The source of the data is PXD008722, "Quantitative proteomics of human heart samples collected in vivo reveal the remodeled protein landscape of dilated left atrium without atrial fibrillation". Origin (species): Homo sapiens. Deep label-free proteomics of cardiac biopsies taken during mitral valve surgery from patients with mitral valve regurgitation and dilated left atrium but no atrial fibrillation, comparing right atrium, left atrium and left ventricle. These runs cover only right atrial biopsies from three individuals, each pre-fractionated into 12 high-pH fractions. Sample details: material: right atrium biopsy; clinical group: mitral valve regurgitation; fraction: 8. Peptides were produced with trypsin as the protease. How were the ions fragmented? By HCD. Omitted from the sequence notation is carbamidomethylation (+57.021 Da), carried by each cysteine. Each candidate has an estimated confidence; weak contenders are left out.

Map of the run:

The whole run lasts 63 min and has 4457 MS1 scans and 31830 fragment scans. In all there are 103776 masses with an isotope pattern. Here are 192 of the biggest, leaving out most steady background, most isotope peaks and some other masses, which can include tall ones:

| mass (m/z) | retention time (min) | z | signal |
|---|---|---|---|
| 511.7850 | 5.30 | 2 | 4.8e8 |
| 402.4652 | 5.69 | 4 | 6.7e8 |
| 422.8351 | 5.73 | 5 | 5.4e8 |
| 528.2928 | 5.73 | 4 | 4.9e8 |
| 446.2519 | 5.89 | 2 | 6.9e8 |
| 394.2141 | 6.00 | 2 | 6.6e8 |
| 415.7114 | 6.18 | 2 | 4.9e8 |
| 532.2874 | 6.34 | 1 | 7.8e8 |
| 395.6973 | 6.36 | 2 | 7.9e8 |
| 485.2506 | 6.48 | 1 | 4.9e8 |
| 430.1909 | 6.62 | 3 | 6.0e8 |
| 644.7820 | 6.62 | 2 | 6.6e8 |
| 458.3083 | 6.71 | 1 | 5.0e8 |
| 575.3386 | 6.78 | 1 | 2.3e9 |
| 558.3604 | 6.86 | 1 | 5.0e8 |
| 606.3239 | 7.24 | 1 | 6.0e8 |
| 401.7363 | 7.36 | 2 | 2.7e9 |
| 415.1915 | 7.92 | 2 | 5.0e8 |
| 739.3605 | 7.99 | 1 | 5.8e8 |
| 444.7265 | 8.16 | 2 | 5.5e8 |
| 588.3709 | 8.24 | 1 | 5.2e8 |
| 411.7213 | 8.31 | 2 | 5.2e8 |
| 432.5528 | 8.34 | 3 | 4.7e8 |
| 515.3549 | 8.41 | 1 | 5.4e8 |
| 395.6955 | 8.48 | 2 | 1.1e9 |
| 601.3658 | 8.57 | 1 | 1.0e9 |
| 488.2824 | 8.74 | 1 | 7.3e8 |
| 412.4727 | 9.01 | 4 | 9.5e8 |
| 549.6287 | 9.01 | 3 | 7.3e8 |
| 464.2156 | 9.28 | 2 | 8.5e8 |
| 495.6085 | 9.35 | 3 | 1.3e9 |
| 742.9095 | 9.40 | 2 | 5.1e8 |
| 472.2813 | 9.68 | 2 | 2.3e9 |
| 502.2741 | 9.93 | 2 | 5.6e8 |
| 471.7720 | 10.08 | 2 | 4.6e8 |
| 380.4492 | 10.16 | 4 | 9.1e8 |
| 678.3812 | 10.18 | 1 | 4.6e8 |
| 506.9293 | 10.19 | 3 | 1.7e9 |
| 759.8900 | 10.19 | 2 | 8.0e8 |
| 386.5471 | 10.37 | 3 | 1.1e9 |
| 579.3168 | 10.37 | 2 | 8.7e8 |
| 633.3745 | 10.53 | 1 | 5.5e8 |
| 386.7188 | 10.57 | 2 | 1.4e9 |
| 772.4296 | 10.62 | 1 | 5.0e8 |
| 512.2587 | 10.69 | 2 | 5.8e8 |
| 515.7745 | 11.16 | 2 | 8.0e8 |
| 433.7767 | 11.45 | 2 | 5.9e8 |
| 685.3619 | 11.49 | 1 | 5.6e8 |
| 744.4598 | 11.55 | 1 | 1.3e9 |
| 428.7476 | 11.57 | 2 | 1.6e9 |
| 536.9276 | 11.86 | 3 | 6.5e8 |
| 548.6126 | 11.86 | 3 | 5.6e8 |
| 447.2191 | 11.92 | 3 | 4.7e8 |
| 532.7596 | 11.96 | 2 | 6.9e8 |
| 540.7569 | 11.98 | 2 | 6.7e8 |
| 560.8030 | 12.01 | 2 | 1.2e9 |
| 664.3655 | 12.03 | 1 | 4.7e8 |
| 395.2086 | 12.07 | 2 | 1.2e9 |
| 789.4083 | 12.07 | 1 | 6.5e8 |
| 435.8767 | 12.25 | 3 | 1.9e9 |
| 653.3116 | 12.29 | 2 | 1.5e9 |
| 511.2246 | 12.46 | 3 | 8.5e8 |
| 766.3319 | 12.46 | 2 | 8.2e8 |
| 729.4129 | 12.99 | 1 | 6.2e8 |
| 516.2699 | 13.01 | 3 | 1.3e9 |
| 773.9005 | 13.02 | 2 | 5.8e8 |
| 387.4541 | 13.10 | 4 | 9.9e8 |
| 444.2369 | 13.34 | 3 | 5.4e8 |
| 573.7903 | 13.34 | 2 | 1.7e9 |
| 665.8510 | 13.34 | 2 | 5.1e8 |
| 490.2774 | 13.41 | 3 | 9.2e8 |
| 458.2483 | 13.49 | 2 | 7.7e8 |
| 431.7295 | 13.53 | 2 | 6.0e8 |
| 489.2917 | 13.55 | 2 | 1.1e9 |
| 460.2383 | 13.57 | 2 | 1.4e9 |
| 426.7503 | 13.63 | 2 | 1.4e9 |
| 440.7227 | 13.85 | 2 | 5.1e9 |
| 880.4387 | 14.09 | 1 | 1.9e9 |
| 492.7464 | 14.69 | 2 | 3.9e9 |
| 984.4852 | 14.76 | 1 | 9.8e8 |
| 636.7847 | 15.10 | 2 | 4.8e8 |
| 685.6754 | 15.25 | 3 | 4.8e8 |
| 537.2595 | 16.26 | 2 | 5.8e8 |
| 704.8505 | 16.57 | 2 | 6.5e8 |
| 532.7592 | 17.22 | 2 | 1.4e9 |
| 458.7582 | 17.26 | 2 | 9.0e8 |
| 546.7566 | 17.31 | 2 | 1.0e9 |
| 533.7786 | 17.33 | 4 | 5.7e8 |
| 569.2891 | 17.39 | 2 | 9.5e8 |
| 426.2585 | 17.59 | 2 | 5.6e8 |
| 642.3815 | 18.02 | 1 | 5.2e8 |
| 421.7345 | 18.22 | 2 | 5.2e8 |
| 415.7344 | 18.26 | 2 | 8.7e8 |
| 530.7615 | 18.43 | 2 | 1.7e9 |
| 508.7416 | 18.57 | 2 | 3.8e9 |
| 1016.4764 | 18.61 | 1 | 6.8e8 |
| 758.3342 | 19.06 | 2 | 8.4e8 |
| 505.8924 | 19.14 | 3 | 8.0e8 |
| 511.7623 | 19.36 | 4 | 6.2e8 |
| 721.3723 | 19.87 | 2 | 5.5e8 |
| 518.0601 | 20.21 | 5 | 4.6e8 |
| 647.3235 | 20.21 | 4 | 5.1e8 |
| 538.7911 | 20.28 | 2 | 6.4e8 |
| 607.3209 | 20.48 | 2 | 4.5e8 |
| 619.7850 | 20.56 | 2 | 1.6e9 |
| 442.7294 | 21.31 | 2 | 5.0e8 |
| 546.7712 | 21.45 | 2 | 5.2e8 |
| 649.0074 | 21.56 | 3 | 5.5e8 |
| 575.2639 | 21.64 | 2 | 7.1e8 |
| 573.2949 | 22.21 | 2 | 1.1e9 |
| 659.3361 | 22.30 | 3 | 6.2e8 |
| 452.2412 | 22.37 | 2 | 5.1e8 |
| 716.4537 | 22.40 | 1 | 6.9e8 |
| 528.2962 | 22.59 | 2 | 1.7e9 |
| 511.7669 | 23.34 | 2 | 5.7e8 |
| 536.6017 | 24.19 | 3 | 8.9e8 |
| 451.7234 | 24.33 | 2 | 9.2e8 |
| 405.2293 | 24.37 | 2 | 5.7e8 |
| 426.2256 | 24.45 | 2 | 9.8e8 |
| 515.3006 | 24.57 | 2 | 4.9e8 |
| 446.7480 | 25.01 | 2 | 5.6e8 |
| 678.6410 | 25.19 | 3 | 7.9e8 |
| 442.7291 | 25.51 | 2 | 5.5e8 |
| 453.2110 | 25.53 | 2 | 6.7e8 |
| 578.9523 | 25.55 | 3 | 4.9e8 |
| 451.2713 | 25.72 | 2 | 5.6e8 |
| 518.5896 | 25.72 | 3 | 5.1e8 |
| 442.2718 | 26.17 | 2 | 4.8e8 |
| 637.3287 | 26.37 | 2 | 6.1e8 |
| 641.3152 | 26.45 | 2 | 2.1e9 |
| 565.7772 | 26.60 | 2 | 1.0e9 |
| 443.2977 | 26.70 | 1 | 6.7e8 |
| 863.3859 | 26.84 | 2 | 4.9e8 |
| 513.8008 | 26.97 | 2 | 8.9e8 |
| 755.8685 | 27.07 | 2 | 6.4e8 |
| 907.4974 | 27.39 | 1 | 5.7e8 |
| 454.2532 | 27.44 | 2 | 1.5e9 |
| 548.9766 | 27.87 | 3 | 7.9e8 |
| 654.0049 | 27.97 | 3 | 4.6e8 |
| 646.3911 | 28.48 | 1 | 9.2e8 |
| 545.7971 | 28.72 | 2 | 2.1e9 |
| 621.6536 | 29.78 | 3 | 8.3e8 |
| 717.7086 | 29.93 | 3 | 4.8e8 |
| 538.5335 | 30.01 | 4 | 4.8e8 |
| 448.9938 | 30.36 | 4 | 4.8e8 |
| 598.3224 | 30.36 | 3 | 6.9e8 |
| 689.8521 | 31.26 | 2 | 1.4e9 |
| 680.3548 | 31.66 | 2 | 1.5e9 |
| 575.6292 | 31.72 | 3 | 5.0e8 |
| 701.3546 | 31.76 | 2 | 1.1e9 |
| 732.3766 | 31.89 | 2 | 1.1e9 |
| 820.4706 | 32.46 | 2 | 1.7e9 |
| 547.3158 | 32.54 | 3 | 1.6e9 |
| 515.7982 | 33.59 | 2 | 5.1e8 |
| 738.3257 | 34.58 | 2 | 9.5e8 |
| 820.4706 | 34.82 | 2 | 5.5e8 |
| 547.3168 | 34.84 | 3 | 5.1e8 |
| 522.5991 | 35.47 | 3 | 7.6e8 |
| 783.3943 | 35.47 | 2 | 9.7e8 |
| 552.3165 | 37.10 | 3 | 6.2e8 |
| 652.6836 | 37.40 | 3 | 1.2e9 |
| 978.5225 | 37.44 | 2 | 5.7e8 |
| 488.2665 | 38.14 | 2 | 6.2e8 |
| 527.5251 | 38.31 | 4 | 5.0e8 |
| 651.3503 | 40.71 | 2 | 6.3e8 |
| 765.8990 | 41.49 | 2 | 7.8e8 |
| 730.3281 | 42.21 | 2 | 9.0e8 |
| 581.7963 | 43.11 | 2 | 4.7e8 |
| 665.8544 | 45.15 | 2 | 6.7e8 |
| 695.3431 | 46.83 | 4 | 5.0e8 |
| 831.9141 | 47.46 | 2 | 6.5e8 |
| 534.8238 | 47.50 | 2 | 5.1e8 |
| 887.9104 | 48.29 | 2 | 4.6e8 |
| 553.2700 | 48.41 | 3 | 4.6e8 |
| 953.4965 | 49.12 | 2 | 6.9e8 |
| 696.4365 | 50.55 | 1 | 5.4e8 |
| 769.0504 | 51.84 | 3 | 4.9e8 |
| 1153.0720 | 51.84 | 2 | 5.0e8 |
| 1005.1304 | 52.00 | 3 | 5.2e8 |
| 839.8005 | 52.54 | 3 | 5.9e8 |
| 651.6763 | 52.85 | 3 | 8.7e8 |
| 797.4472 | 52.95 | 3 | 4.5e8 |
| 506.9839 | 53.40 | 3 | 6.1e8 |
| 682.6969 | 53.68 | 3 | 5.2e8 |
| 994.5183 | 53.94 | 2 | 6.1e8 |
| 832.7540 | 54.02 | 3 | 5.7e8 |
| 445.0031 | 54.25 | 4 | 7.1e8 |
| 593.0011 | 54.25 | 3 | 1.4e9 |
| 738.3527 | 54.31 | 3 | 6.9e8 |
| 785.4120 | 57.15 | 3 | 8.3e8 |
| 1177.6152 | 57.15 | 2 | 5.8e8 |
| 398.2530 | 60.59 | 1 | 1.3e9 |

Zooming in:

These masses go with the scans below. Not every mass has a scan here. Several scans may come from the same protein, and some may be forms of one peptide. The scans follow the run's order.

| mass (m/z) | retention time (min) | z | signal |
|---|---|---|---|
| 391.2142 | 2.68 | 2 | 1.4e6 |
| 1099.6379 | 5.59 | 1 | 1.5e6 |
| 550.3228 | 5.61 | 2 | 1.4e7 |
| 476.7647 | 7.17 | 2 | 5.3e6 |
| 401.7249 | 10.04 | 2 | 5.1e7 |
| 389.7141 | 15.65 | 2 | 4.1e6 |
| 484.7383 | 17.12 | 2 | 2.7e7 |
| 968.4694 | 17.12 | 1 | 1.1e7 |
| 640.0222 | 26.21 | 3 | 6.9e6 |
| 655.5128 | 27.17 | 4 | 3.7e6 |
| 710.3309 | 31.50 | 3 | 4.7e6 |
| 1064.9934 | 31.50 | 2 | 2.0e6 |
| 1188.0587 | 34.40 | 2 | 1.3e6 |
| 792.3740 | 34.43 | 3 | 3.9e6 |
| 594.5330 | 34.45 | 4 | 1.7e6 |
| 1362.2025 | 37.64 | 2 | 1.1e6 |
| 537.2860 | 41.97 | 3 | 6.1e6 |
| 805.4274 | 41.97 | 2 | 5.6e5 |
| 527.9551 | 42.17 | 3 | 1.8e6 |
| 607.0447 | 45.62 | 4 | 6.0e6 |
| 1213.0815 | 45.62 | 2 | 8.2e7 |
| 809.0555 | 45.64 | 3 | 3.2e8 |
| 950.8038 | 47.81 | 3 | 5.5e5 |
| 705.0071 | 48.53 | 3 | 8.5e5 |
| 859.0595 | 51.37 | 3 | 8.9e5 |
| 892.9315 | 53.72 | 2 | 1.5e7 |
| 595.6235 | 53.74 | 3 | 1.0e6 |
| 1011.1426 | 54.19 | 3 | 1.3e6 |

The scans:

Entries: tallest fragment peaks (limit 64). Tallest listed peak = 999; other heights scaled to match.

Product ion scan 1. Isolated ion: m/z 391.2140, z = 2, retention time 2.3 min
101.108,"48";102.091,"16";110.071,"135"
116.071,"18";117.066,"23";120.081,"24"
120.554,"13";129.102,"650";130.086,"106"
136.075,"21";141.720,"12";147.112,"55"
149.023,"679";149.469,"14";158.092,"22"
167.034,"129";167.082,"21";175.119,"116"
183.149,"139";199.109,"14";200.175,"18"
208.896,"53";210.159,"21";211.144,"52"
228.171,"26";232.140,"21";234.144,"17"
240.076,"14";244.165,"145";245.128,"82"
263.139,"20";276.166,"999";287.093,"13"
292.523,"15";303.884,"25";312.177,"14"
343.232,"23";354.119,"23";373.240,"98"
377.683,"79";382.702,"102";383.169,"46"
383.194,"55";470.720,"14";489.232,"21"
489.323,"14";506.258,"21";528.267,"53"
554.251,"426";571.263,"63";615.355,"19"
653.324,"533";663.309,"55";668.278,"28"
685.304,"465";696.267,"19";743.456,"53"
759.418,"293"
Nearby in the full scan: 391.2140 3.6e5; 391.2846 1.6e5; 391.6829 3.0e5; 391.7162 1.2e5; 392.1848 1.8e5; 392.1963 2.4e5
Assigned peaks: nothing assigned
Best hit: no peptide assigned

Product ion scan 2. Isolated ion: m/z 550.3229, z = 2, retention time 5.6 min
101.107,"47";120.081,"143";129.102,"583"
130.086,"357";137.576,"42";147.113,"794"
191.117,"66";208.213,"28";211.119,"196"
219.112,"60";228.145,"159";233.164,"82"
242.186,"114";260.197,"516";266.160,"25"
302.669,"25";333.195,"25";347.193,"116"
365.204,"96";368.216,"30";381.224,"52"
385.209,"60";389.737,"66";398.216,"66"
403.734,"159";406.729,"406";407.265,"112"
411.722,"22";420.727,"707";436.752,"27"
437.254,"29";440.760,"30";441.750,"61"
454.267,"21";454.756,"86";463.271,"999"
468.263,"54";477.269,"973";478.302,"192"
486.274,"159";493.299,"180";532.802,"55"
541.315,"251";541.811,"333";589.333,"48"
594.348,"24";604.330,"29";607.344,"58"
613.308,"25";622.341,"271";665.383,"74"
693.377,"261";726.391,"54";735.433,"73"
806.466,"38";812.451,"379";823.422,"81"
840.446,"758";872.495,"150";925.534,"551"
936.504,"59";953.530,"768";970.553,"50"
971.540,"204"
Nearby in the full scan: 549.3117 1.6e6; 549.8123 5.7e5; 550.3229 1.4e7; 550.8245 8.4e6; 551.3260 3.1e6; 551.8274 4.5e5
Assigned peaks: 477.269 is b8²⁺, 147.113 is y1, 953.530 is b8, 840.446 is b7, 420.727 is b7²⁺, 129.102 is y1-H2O, 925.534 is a8, 260.197 is y2, 812.451 is a7, 130.086 is y1-NH3, 541.811 is precursor-NH3²⁺, 622.341 is b5, 693.377 is b6, 541.315 is precursor-H2O²⁺, 211.119 is b2-NH3, 478.302 is y4, 493.299 is b4, 228.145 is b2, 872.495 is y7, 120.081 is Imm-F, 347.193 is b6²⁺, 242.186 is y2-H2O, 407.265 is y3, 365.204 is b3, 823.422 is b7-NH3, 665.383 is a6, 735.433 is y6, 191.117 is int(AF-CO), 219.112 is int(AF), 936.504 is b8-NH3, 607.344 is y5, 468.263 is b8-H2O²⁺, 589.333 is y5-H2O, 101.107 is Imm-K, 604.330 is b5-H2O, 437.254 is y7²⁺ M+1, 436.752 is y7²⁺, 302.669 is b5-H2O²⁺, 266.160 is int(HK), 594.348 is a5, 411.722 is b7-H2O²⁺
Best hit: ARHKEAFLK
Match confidence: 99%
From: Dihydrolipoyllysine-residue succinyltransferase component of 2-oxoglutarate dehydrogenase complex, mitochondrial (DLST, P36957)

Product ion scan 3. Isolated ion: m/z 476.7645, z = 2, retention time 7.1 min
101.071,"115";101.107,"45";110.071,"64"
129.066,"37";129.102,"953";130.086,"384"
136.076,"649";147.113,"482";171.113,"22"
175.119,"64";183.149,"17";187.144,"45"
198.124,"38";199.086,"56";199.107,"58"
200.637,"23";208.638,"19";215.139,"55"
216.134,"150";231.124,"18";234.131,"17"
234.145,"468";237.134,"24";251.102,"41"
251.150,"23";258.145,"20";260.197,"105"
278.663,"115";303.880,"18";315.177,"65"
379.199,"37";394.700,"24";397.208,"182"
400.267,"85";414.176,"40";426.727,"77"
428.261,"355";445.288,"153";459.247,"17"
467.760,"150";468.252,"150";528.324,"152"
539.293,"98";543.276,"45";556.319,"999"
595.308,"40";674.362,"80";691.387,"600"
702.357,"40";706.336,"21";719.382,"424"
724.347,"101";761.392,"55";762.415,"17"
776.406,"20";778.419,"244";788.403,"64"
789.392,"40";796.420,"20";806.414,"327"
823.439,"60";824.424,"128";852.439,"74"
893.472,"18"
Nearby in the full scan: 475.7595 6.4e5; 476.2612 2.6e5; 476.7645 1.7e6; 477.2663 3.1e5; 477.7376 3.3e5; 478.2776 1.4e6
Assigned peaks: 556.319 is b5, 129.102 is y1-H2O, 136.076 is Imm-Y, 691.387 is a6, 147.113 is y1, 234.145 is y2, 719.382 is b6, 130.086 is y1-NH3, 428.261 is b4, 806.414 is b7, 778.419 is a7, 397.208 is y3, 528.324 is a5, 216.134 is y2-H2O, 467.760 is precursor-H2O²⁺, 468.252 is precursor-NH3²⁺, 101.071 is Imm-Q, 278.663 is b5²⁺, 539.293 is b5-NH3, 400.267 is a4, 315.177 is b3, 788.403 is b7-H2O, 101.107 is Imm-K, 251.102 is int(YS), 702.357 is b6-NH3, 789.392 is b7-NH3, 379.199 is y3-H2O, 796.420 is y7
Best hit: RASIQYSK
Match confidence: 99%
From: ADP-ribosyl cyclase/cyclic ADP-ribose hydrolase 2 (BST1, Q10588)

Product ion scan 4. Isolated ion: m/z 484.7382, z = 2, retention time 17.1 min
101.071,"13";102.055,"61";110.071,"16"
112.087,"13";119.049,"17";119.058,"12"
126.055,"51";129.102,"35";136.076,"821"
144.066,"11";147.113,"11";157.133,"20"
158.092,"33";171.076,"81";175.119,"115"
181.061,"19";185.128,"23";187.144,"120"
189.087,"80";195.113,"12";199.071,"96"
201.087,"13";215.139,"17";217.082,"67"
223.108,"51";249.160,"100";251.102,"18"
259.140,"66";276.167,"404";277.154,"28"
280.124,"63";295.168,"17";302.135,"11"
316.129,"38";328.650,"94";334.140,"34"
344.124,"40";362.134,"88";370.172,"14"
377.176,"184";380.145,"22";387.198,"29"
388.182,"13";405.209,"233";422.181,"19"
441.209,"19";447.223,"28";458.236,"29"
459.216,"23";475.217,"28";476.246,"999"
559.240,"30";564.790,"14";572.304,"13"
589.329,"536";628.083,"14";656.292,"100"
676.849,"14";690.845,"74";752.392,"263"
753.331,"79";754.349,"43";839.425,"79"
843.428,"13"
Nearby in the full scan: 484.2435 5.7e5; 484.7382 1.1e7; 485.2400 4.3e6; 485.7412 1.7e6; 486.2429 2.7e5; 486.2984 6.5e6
Assigned peaks: 476.246 is y4, 136.076 is Imm-Y, 589.329 is y5, 276.167 is y2, 752.392 is y6, 405.209 is y3, 175.119 is y1, 249.160 is int(YL-CO), 199.071 is b2-H2O, 362.134 is b3-H2O, 189.087 is a2, 839.425 is y7, 217.082 is b2, 259.140 is y2-NH3, 102.055 is a1, 223.108 is int(SY-CO), 158.092 is y1-NH3, 387.198 is y3-H2O, 458.236 is y4-H2O, 475.217 is b4-H2O, 277.154 is int(YL), 459.216 is y4-NH3, 185.128 is int(LA), 380.145 is b3, 157.133 is int(LA-CO), 251.102 is int(SY), 295.168 is y5²⁺, 112.087 is Imm-R-NH3, 201.087 is int(AE), 572.304 is y5-NH3, 388.182 is y3-NH3, 302.135 is int(AET)
Best hit: ESYLAETR
Match confidence: 99%
From: Myopalladin (MYPN, Q86TC9)

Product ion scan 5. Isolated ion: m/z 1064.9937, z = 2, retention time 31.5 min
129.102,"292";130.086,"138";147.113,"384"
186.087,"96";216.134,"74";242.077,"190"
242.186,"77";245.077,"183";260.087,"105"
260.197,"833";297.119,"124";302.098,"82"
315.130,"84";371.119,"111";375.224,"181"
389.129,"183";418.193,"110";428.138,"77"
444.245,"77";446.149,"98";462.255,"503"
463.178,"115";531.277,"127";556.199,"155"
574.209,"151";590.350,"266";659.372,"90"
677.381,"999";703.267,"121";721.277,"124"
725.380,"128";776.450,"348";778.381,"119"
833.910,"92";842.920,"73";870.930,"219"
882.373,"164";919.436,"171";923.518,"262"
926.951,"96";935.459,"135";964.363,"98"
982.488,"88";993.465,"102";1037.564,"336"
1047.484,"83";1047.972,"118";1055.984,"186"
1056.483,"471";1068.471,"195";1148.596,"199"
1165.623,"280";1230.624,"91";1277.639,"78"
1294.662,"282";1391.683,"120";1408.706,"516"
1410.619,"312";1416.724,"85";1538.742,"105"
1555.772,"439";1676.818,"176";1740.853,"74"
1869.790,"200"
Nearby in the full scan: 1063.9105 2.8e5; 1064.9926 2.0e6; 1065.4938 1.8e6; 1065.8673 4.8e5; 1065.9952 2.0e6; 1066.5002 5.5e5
Assigned peaks: 677.381 is y6, 260.197 is y2, 1408.706 is y12, 462.255 is y4, 1056.483 is precursor-NH3²⁺, 1555.772 is y13, 147.113 is y1, 776.450 is y7, 1037.564 is y9, 129.102 is y1-H2O, 1294.662 is y11, 1165.623 is y10, 590.350 is y5, 923.518 is y8, 870.930 is y15²⁺, 1869.790 is b17, 1148.596 is y10-NH3, 242.077 is b3-H2O, 1055.984 is precursor-H2O²⁺, 245.077 is int(DE), 389.129 is b4, 375.224 is y3, 556.199 is b6-H2O, 574.209 is b6, 130.086 is y1-NH3, 935.459 is y16²⁺, 721.277 is b7, 297.119 is int(EGQ-H2O), 703.267 is b7-H2O, 1391.683 is y12-NH3, 371.119 is b4-H2O, 418.193 is int(SKSD), 1538.742 is y13-NH3, 260.087 is b3, 964.363 is b9, 446.149 is b5, 186.087 is int(GQ), 833.910 is y14-NH3²⁺, 659.372 is y6-H2O, 315.130 is int(EGQ), 302.098 is int(DEG), 1277.639 is y11-NH3, 242.186 is y2-H2O, 428.138 is b5-H2O, 444.245 is y4-H2O, 1740.853 is y15, 216.134 is int(SK)
Best hit: GSDEGQFNEQNFVSKSDIK
Match confidence: 99%
From: 3-oxoacyl-[acyl-carrier-protein] synthase, mitochondrial (OXSM, Q9NWU1)

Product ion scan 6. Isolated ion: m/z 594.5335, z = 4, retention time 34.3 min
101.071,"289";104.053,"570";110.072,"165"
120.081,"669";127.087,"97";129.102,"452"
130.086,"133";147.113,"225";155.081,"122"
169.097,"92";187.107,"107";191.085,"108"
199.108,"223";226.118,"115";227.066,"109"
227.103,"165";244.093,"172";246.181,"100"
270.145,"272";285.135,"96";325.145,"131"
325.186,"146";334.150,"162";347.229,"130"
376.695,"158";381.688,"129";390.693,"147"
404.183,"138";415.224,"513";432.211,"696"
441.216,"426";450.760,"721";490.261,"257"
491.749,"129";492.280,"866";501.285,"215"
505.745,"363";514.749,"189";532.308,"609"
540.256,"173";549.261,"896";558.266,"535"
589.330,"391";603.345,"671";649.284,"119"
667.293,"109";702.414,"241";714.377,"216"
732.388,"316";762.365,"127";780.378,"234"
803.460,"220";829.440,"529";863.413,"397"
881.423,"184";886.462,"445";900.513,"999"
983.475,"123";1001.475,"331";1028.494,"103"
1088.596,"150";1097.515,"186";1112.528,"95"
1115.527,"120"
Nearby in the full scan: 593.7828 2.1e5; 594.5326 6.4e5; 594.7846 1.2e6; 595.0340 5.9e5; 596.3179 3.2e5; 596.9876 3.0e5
Assigned peaks: 549.261 is b10-H2O²⁺, 432.211 is b8-H2O²⁺, 603.345 is y6, 120.081 is Imm-F, 532.308 is y5, 104.053 is Imm-M, 558.266 is b10²⁺, 829.440 is y8, 415.224 is y8²⁺, 129.102 is y1-H2O, 886.462 is y9, 441.216 is b8²⁺, 863.413 is b8-H2O, 505.745 is b9-H2O²⁺, 732.388 is y7, 101.071 is Imm-Q, 780.378 is b7, 147.113 is y1, 199.108 is int(PE-CO), 714.377 is y7-H2O, 514.749 is b9²⁺, 1097.515 is b10-H2O, 881.423 is b8, 244.093 is int(QD), 227.103 is int(PE), 110.072 is Imm-H, 334.150 is b6²⁺, 390.693 is b7²⁺, 404.183 is b3-H2O, 130.086 is y1-NH3, 325.145 is b6-H2O²⁺, 347.229 is y3, 381.688 is b7-H2O²⁺, 762.365 is b7-H2O, 983.475 is y10-H2O, 155.081 is int(GP), 1115.527 is b10, 649.284 is b6-H2O, 667.293 is b6, 1028.494 is b9, 246.181 is y2, 127.087 is int(GP-CO), 285.135 is b2, 1112.528 is y11-NH3
Best hit: HFHGTSLTFSMQDGPEAGQTVK
Match confidence: 99%
From: Bis(5'-adenosyl)-triphosphatase (FHIT, P49789)

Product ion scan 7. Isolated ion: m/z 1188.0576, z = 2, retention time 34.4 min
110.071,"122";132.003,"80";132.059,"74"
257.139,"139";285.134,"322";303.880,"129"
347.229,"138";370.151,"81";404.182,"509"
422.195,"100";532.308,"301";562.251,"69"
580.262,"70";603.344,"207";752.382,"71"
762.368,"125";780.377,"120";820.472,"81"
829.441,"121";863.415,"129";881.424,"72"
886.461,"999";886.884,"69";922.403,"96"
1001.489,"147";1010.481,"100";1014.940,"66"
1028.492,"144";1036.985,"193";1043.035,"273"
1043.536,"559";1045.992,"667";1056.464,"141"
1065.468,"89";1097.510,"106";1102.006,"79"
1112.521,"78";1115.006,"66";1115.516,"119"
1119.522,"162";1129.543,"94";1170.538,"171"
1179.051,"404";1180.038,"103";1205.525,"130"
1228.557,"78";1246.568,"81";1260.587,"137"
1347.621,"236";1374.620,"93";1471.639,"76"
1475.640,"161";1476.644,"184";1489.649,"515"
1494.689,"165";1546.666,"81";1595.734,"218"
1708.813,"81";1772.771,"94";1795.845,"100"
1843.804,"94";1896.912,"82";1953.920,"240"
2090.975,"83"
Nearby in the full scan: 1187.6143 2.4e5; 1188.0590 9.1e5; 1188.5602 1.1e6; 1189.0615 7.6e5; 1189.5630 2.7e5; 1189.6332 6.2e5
The same neutral mass as scan 6, in a different charge state and at about the same time. Shared peaks include that scan's b8, b9, b10, y3, y5, y6, y8 and y9.
Assigned peaks: 886.461 is y9, 1045.992 is y20²⁺, 1489.649 is b13, 404.182 is b3-H2O, 1179.051 is precursor-H2O²⁺, 285.134 is b2, 532.308 is y5, 1953.920 is y19, 1347.621 is y13, 1595.734 is y15, 603.344 is y6, 1036.985 is y20-H2O²⁺, 1494.689 is y14, 1119.522 is y21²⁺, 1001.489 is y10, 1028.492 is b9, 1056.464 is b20-H2O²⁺, 257.139 is a2, 347.229 is y3, 1260.587 is y12, 863.415 is b8-H2O, 762.368 is b7-H2O, 110.071 is Imm-H, 829.441 is y8, 780.377 is b7, 1115.516 is b10, 1097.510 is b10-H2O, 1795.845 is y17, 1010.481 is b9-H2O, 422.195 is b3, 922.403 is b17²⁺, 1843.804 is b17, 1772.771 is b16, 1129.543 is y11, 1374.620 is b12, 1065.468 is b20²⁺, 2090.975 is y20, 1896.912 is y18, 1246.568 is b11, 1546.666 is b14, 1708.813 is y16, 1228.557 is b11-H2O, 1112.521 is y11-NH3, 1471.639 is b13-H2O, 881.424 is b8, 752.382 is a7, 580.262 is b5, 562.251 is b5-H2O, 886.884 is b16²⁺, 1014.940 is b19²⁺, 1115.006 is b21²⁺
Best hit: HFHGTSLTFSMQDGPEAGQTVK
Match confidence: 99%
From: Bis(5'-adenosyl)-triphosphatase (FHIT, P49789)

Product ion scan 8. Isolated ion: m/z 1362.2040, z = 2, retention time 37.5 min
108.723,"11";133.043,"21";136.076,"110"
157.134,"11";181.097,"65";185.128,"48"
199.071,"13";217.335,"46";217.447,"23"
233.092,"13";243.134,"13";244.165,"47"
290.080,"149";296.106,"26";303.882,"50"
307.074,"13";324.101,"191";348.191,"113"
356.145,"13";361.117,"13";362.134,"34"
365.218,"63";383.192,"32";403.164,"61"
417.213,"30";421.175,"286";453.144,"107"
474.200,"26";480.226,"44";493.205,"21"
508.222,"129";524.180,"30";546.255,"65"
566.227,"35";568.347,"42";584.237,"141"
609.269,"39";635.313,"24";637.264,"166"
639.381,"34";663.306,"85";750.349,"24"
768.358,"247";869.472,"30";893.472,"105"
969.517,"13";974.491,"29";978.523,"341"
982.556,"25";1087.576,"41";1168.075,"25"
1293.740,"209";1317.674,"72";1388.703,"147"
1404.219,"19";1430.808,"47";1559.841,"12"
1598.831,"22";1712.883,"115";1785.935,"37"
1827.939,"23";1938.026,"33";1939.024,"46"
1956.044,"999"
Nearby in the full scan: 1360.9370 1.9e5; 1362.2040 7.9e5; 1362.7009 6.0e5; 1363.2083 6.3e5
Assigned peaks: nothing assigned
Best hit: not identified

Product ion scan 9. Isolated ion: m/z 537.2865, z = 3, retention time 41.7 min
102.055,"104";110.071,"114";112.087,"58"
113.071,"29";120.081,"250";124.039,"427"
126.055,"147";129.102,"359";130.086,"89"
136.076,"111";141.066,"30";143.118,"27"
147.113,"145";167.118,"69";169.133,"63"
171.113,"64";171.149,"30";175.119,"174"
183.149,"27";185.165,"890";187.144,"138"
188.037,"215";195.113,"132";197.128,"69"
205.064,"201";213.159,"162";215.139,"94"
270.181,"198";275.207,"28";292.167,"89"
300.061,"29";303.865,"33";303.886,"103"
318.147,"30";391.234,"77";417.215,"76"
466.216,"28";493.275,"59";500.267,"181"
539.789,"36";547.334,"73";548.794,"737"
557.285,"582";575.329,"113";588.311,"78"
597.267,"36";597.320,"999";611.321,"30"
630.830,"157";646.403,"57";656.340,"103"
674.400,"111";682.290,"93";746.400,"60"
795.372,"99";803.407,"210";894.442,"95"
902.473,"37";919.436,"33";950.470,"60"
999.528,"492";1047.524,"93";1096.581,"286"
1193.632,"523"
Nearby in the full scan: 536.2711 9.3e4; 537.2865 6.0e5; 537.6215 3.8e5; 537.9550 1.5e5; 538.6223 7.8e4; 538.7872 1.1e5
Assigned peaks: 597.320 is y9²⁺, 185.165 is a2, 548.794 is y8²⁺, 1193.632 is y9, 999.528 is y7, 129.102 is y1-H2O, 1096.581 is y8, 120.081 is Imm-F, 803.407 is y5, 205.064 is int(GM[Oxidation]), 270.181 is b3, 500.267 is y7²⁺, 213.159 is b2, 147.113 is y1, 195.113 is int(PP), 136.076 is Imm-Y, 656.340 is y4, 130.086 is y1-NH3, 292.167 is int(PPP), 391.234 is int(PPPV), 417.215 is b4, 167.118 is int(PP-CO), 197.128 is int(PV), 171.113 is int(IG), 169.133 is int(PV-CO), 493.275 is y3, 902.473 is y6, 318.147 is int(IGM[Oxidation]), 611.321 is b6, 275.207 is y2, 143.118 is int(IG-CO)
Best hit: VIGM[Oxidation]PPPVFYW[Dioxidation]KK
Match confidence: 90%
From: Myopalladin (MYPN, Q86TC9)

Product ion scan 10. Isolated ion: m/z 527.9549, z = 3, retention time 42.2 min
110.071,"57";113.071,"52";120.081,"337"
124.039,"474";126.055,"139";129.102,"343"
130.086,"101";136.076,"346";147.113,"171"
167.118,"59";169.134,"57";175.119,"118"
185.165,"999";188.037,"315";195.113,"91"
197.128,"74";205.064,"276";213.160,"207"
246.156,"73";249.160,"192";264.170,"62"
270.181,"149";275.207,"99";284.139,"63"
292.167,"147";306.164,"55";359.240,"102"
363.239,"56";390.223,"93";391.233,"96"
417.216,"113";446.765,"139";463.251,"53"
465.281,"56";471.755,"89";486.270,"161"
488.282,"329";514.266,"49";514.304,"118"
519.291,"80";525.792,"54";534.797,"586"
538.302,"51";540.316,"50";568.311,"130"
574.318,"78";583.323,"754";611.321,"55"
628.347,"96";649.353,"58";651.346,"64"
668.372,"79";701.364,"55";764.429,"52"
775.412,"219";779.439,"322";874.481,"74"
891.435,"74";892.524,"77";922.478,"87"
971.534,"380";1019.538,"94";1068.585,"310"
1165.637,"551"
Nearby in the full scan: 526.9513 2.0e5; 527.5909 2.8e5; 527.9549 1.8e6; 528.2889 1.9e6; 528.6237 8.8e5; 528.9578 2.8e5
Relative to scan 9, the neutral mass is about 27.99 Da lighter. The peaks in common include scan 9's b2, b3, b4, b6, y1 and y2. Shifted by that mass: scan 9's y3 to 465.281, y4 to 628.347, y5 to 775.412, y6 to 874.481, y7 to 971.534.
Assigned peaks: 185.165 is a2, 583.323 is y9²⁺, 534.797 is y8²⁺, 1165.637 is y9, 971.534 is y7, 136.076 is Imm-Y, 129.102 is y1-H2O, 120.081 is Imm-F, 1068.585 is y8, 205.064 is int(GM[Oxidation]), 775.412 is y5, 213.160 is b2, 147.113 is y1, 486.270 is y7²⁺, 270.181 is b3, 292.167 is int(PPP), 417.216 is b4, 130.086 is y1-NH3, 275.207 is y2, 391.233 is int(PPPV), 628.347 is y4, 195.113 is int(PP), 874.481 is y6, 197.128 is int(PV), 167.118 is int(PP-CO), 169.134 is int(PV-CO), 465.281 is y3, 611.321 is b6, 701.364 is int(PPPVFY), 306.164 is y4-NH3²⁺, 538.302 is int(PPPVF), 514.266 is b5
Best hit: VIGM[Oxidation]PPPVFYW[Trp->Kynurenin]KK
Match confidence: 90%
From: Myopalladin (MYPN, Q86TC9)

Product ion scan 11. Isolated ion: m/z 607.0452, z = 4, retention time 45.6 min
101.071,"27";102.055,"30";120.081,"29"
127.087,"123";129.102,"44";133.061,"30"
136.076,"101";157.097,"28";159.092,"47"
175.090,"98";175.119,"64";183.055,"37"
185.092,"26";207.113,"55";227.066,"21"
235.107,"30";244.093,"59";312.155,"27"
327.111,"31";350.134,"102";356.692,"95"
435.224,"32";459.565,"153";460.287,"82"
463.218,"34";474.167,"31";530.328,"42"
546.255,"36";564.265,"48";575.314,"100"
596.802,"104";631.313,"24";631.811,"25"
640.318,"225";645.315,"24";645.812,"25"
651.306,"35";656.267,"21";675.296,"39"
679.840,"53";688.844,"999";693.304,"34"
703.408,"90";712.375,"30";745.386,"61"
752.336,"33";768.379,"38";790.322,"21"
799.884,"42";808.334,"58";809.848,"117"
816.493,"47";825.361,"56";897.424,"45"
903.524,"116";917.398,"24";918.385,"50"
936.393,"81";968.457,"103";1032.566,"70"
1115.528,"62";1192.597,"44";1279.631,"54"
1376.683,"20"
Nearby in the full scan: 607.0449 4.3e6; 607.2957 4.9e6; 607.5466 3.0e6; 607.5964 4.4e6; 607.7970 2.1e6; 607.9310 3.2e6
Assigned peaks: 688.844 is y12²⁺, 640.318 is y11²⁺, 459.565 is y12³⁺, 903.524 is y8, 596.802 is y10²⁺, 350.134 is b3, 136.076 is Imm-Y, 575.314 is y5, 703.408 is y6, 460.287 is y4, 936.393 is b8, 1032.566 is y9, 175.119 is y1, 745.386 is y13²⁺, 244.093 is int(DQ), 808.334 is b7, 207.113 is a2, 1279.631 is y11, 679.840 is y12-H2O²⁺, 918.385 is b8-H2O, 564.265 is b5, 816.493 is y7, 1192.597 is y10, 675.296 is b6-H2O, 546.255 is b5-H2O, 463.218 is b4, 693.304 is b6, 435.224 is a4, 474.167 is int(PSCE), 235.107 is b2, 102.055 is Imm-E, 157.097 is int(PS-CO), 101.071 is Imm-Q, 185.092 is int(PS), 631.811 is y11-NH3²⁺, 631.313 is y11-H2O²⁺, 790.322 is b7-H2O, 1376.683 is y12
Best hit: YADLTEDQLPSCESLKDTIAR
Match confidence: 99%
From: Phosphoglycerate mutase 1 (PGAM1, P18669)
Another precursor seems to contribute: AMDSDWFAENYMGRK (3+), giving 768.379 is y6, 897.424 is y7, 968.457 is y8, 1115.528 is y9

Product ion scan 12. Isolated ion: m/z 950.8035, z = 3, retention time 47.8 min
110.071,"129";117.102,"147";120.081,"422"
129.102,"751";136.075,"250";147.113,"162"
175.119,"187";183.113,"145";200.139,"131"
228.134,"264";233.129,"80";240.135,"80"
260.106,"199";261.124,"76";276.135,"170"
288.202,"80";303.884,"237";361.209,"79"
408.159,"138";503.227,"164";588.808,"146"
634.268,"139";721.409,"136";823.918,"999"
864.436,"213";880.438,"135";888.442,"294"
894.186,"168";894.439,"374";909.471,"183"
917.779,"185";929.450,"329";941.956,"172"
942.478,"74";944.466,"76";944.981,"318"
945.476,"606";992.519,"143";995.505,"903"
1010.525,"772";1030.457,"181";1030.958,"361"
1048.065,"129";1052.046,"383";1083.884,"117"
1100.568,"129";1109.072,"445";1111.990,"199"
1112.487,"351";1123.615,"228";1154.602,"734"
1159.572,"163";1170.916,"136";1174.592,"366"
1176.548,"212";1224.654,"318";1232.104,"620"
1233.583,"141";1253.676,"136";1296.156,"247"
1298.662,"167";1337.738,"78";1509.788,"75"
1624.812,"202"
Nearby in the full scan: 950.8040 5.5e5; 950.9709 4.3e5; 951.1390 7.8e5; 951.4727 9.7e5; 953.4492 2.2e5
Assigned peaks: 823.918 is y14²⁺, 995.505 is y17²⁺, 1232.104 is y21²⁺, 945.476 is y16²⁺ M+1, 1109.072 is y19²⁺, 1052.046 is y18²⁺, 1174.592 is y20²⁺, 944.981 is y16²⁺, 888.442 is y15²⁺, 136.075 is Imm-Y, 1296.156 is y22²⁺, 864.436 is y22³⁺, 260.106 is b2, 175.119 is y1, 917.779 is y23³⁺, 503.227 is b4, 588.808 is y10²⁺, 634.268 is b5, 721.409 is y5, 288.202 is y2, 240.135 is int(PAA), 361.209 is y5²⁺
Best hit: VCKDMNLTLEPEIMPAATDNRYIR
Match confidence: 99%
From: Aminoacylase-1 (ACY1, Q03154)

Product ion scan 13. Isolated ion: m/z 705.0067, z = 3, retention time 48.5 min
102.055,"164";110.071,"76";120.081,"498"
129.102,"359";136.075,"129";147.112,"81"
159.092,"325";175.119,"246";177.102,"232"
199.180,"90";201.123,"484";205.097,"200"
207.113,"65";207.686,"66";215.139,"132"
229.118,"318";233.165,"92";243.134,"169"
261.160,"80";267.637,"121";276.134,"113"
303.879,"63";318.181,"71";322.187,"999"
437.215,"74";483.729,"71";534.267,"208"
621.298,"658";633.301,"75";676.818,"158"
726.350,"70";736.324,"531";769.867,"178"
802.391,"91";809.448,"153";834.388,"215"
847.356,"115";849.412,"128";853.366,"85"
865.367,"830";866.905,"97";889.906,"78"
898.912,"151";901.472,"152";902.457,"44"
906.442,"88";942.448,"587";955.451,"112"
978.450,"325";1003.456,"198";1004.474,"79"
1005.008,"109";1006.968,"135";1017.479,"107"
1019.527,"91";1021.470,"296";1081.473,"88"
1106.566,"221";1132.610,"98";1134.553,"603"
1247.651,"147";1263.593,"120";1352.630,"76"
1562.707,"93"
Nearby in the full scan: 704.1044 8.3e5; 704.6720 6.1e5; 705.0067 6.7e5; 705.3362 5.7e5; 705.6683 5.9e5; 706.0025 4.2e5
Assigned peaks: 322.187 is y2, 865.367 is y7, 621.298 is y5, 1134.553 is b9, 942.448 is y15²⁺, 736.324 is y6, 120.081 is Imm-F, 201.123 is a2, 159.092 is Imm-W, 978.450 is y8, 229.118 is b2, 1021.470 is b8, 175.119 is y1, 1106.566 is a9, 534.267 is y4, 1003.456 is b8-H2O, 243.134 is int(IE), 102.055 is Imm-E, 1247.651 is b10, 1006.968 is y16²⁺, 215.139 is int(TL), 136.075 is Imm-Y, 849.412 is y14²⁺, 267.637 is y4²⁺, 847.356 is y7-H2O, 437.215 is y3
Best hit: VEWYREGTLIEDSPDFR selected as M+1
Match confidence: 99%
From: Myopalladin (MYPN, Q86TC9)

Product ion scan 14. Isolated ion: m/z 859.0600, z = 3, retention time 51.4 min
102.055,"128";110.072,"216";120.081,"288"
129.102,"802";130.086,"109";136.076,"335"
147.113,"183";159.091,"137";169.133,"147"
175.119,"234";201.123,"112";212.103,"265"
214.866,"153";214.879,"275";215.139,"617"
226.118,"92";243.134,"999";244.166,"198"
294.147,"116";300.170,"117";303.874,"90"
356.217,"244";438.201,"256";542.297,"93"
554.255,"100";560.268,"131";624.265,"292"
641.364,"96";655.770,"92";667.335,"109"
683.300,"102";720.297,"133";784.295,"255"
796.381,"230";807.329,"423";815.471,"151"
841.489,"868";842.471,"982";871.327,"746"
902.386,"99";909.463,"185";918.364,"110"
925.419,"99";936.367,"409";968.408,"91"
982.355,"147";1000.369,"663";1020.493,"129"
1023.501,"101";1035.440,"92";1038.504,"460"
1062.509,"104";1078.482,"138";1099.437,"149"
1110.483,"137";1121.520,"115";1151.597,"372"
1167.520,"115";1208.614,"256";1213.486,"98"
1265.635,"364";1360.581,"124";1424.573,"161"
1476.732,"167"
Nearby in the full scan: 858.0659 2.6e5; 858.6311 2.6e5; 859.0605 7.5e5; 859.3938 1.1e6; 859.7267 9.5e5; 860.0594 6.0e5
Assigned peaks: 243.134 is b2, 129.102 is y1-H2O, 871.327 is y8, 1000.369 is y9, 215.139 is a2, 1038.504 is b8, 807.329 is y8-CH4SO, 936.367 is y9-CH4SO, 1151.597 is b9, 1265.635 is b11, 624.265 is y6, 212.103 is int(PN), 438.201 is y4, 1208.614 is b10, 784.295 is y7, 356.217 is b3, 110.072 is Imm-H, 909.463 is b7, 147.113 is y1, 1476.732 is b13, 1424.573 is y14, 1099.437 is y10, 982.355 is y9-H2O, 1078.482 is y20-CH4SO²⁺, 1110.483 is y20²⁺, 159.091 is Imm-W, 720.297 is y7-CH4SO, 560.268 is y6-CH4SO, 1020.493 is b8-H2O, 102.055 is Imm-E, 1360.581 is y14-CH4SO, 300.170 is int(IW), 294.147 is y2, 130.086 is y1-NH3, 554.255 is int(WVMH), 902.386 is y17²⁺, 1213.486 is y11, 641.364 is b5, 542.297 is b4, 1035.440 is y10-CH4SO, 655.770 is y12²⁺
Best hit: IEIWVMHEIGGPNVESCGEGSM[Oxidation]K
Match confidence: 99%
From: ADP-ribosyl cyclase/cyclic ADP-ribose hydrolase 2 (BST1, Q10588)

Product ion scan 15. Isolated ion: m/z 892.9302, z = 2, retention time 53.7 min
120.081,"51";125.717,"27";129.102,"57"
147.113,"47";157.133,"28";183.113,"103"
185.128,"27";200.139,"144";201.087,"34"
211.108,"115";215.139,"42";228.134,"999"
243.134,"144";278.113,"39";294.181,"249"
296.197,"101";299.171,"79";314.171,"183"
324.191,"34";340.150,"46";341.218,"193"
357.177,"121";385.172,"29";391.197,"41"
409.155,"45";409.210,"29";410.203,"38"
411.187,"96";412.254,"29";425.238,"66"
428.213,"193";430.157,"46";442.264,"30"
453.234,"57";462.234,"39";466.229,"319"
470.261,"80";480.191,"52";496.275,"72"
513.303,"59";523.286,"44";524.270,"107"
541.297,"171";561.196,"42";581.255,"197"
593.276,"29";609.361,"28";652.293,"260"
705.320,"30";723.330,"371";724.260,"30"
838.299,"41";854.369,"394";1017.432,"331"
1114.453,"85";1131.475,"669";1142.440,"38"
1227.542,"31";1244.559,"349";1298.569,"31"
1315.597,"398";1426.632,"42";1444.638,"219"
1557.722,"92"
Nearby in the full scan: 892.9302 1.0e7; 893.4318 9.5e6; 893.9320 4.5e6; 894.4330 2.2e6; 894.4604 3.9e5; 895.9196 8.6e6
Assigned peaks: 228.134 is b2, 1131.475 is y10, 1315.597 is y12, 854.369 is y8, 723.330 is y7, 1244.559 is y11, 1017.432 is y9, 466.229 is y4, 652.293 is y6, 294.181 is y2, 1444.638 is y13, 581.255 is y5, 428.213 is int(NLEA), 341.218 is b3, 314.171 is int(LEA), 541.297 is b5, 200.139 is a2, 243.134 is int(LE), 357.177 is int(NLE), 211.108 is b2-NH3, 524.270 is b5-NH3, 1557.722 is y14, 1114.453 is y10-NH3, 470.261 is b4, 299.171 is int(AIN), 513.303 is a5, 453.234 is b4-NH3, 129.102 is y1-H2O, 480.191 is int(NYMA), 120.081 is Imm-F, 147.113 is y1, 409.155 is int(NYM), 523.286 is b5-H2O, 1426.632 is y13-H2O, 215.139 is int(LE-CO), 391.197 is y3-H2O, 278.113 is int(NY), 462.234 is int(AINY), 201.087 is int(EA), 324.191 is b3-NH3, 1298.569 is y12-NH3, 1227.542 is y11-NH3, 705.320 is y7-H2O, 442.264 is a4, 409.210 is y3, 157.133 is int(AI-CO), 185.128 is int(AI)
Best hit: LNLEAINYMAADGDFK
Match confidence: 99%
From: Galectin-1 (LGALS1, P09382)

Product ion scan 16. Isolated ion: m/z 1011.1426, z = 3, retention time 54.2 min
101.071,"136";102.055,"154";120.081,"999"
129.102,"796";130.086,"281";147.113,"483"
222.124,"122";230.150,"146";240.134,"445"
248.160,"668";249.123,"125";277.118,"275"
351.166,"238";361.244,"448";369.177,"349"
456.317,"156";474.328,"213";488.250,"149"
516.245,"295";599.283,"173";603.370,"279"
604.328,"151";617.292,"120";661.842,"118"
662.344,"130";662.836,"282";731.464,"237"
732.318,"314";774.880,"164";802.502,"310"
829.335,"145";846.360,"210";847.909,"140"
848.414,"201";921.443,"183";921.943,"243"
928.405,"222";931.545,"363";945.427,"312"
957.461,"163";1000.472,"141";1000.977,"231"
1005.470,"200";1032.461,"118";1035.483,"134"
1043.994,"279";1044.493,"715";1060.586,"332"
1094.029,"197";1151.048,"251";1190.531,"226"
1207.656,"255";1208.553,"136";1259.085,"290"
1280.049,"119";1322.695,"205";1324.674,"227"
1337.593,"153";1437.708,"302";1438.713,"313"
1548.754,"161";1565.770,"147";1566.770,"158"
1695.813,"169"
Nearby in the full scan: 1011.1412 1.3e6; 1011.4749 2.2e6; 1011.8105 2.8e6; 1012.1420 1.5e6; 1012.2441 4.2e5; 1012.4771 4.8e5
Assigned peaks: 120.081 is Imm-F, 129.102 is y1-H2O, 248.160 is y2, 147.113 is y1, 361.244 is y3, 240.134 is b2, 931.545 is y8, 369.177 is b3, 1060.586 is y9, 732.318 is b6, 1438.713 is y12 M+1, 945.427 is b8, 802.502 is y7, 1437.708 is y12, 516.245 is b4, 130.086 is y1-NH3, 603.370 is y5, 1043.994 is y18²⁺, 277.118 is int(EF), 1207.656 is y10, 921.943 is y15²⁺ M+1, 351.166 is b3-H2O, 731.464 is y6, 1000.977 is y17²⁺ M+1, 1190.531 is b11, 928.405 is b8-NH3, 474.328 is y4, 846.360 is b7, 848.414 is y14²⁺ M+1, 1005.470 is precursor-NH3³⁺, 921.443 is y15²⁺, 599.283 is b5-H2O, 774.880 is y13-NH3²⁺, 1548.754 is y13-NH3, 1566.770 is y13 M+1, 456.317 is y4-H2O, 102.055 is Imm-E, 1337.593 is b12, 604.328 is y10²⁺, 488.250 is a4, 1565.770 is y13, 230.150 is y2-H2O, 829.335 is b7-NH3, 1000.472 is y17²⁺, 847.909 is y14²⁺, 101.071 is Imm-Q, 1035.483 is y18-NH3²⁺, 662.344 is y11²⁺ M+1, 249.123 is int(FT), 222.124 is b2-H2O, 617.292 is b5, 1032.461 is b9, 661.842 is y11²⁺
Best hit: [Gln->pyro-Glu]-QKEFTDNVSSAFEQDDFEEAKEILTK
Match confidence: 99%
From: Iron-sulfur cluster co-chaperone protein HscB (HSCB, Q8IWL3)

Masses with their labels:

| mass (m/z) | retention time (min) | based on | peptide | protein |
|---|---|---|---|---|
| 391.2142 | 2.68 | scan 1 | not assigned | - |
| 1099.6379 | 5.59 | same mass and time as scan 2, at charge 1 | ARHKEAFLK | DLST |
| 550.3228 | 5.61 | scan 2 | ARHKEAFLK | DLST |
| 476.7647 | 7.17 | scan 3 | RASIQYSK | BST1 |
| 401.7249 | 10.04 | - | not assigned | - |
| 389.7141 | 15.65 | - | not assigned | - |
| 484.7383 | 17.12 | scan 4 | ESYLAETR | MYPN |
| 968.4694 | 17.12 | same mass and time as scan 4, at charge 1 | ESYLAETR | MYPN |
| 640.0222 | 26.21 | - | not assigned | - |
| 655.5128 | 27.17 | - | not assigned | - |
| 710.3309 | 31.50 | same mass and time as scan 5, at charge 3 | GSDEGQFNEQNFVSKSDIK | OXSM |
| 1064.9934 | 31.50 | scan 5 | GSDEGQFNEQNFVSKSDIK | OXSM |
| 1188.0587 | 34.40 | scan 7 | HFHGTSLTFSMQDGPEAGQTVK | FHIT |
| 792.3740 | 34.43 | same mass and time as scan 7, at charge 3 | HFHGTSLTFSMQDGPEAGQTVK | FHIT |
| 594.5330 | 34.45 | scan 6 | HFHGTSLTFSMQDGPEAGQTVK | FHIT |
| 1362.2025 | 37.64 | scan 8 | not assigned | - |
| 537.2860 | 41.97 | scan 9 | VIGM[Oxidation]PPPVFYW[Dioxidation]KK | MYPN |
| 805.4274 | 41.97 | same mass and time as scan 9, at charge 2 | VIGM[Oxidation]PPPVFYW[Dioxidation]KK | MYPN |
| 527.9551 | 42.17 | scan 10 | VIGM[Oxidation]PPPVFYW[Trp->Kynurenin]KK | MYPN |
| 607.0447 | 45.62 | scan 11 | YADLTEDQLPSCESLKDTIAR | PGAM1 |
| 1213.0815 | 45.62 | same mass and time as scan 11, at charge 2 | YADLTEDQLPSCESLKDTIAR | PGAM1 |
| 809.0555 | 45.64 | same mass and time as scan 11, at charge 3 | YADLTEDQLPSCESLKDTIAR | PGAM1 |
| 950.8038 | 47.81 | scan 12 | VCKDMNLTLEPEIMPAATDNRYIR | ACY1 |
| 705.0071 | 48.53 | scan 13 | VEWYREGTLIEDSPDFR selected as M+1 | MYPN |
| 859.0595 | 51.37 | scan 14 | IEIWVMHEIGGPNVESCGEGSM[Oxidation]K | BST1 |
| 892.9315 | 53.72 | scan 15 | LNLEAINYMAADGDFK | LGALS1 |
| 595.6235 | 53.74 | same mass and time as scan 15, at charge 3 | LNLEAINYMAADGDFK | LGALS1 |
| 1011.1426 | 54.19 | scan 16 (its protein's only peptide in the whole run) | [Gln->pyro-Glu]-QKEFTDNVSSAFEQDDFEEAKEILTK | HSCB (rests on one peptide) |

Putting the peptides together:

- Scans 3 and 14: 2 peptides of ADP-ribosyl cyclase/cyclic ADP-ribose hydrolase 2 (BST1, Q10588). These scans cover residues 174-181 and 222-244 of its 318 residues.
- Scans 4, 9, 10 and 13: 3 peptides of Myopalladin (MYPN, Q86TC9). These scans cover residues 18-25, 466-482 and 1195-1207 of its 1320 residues.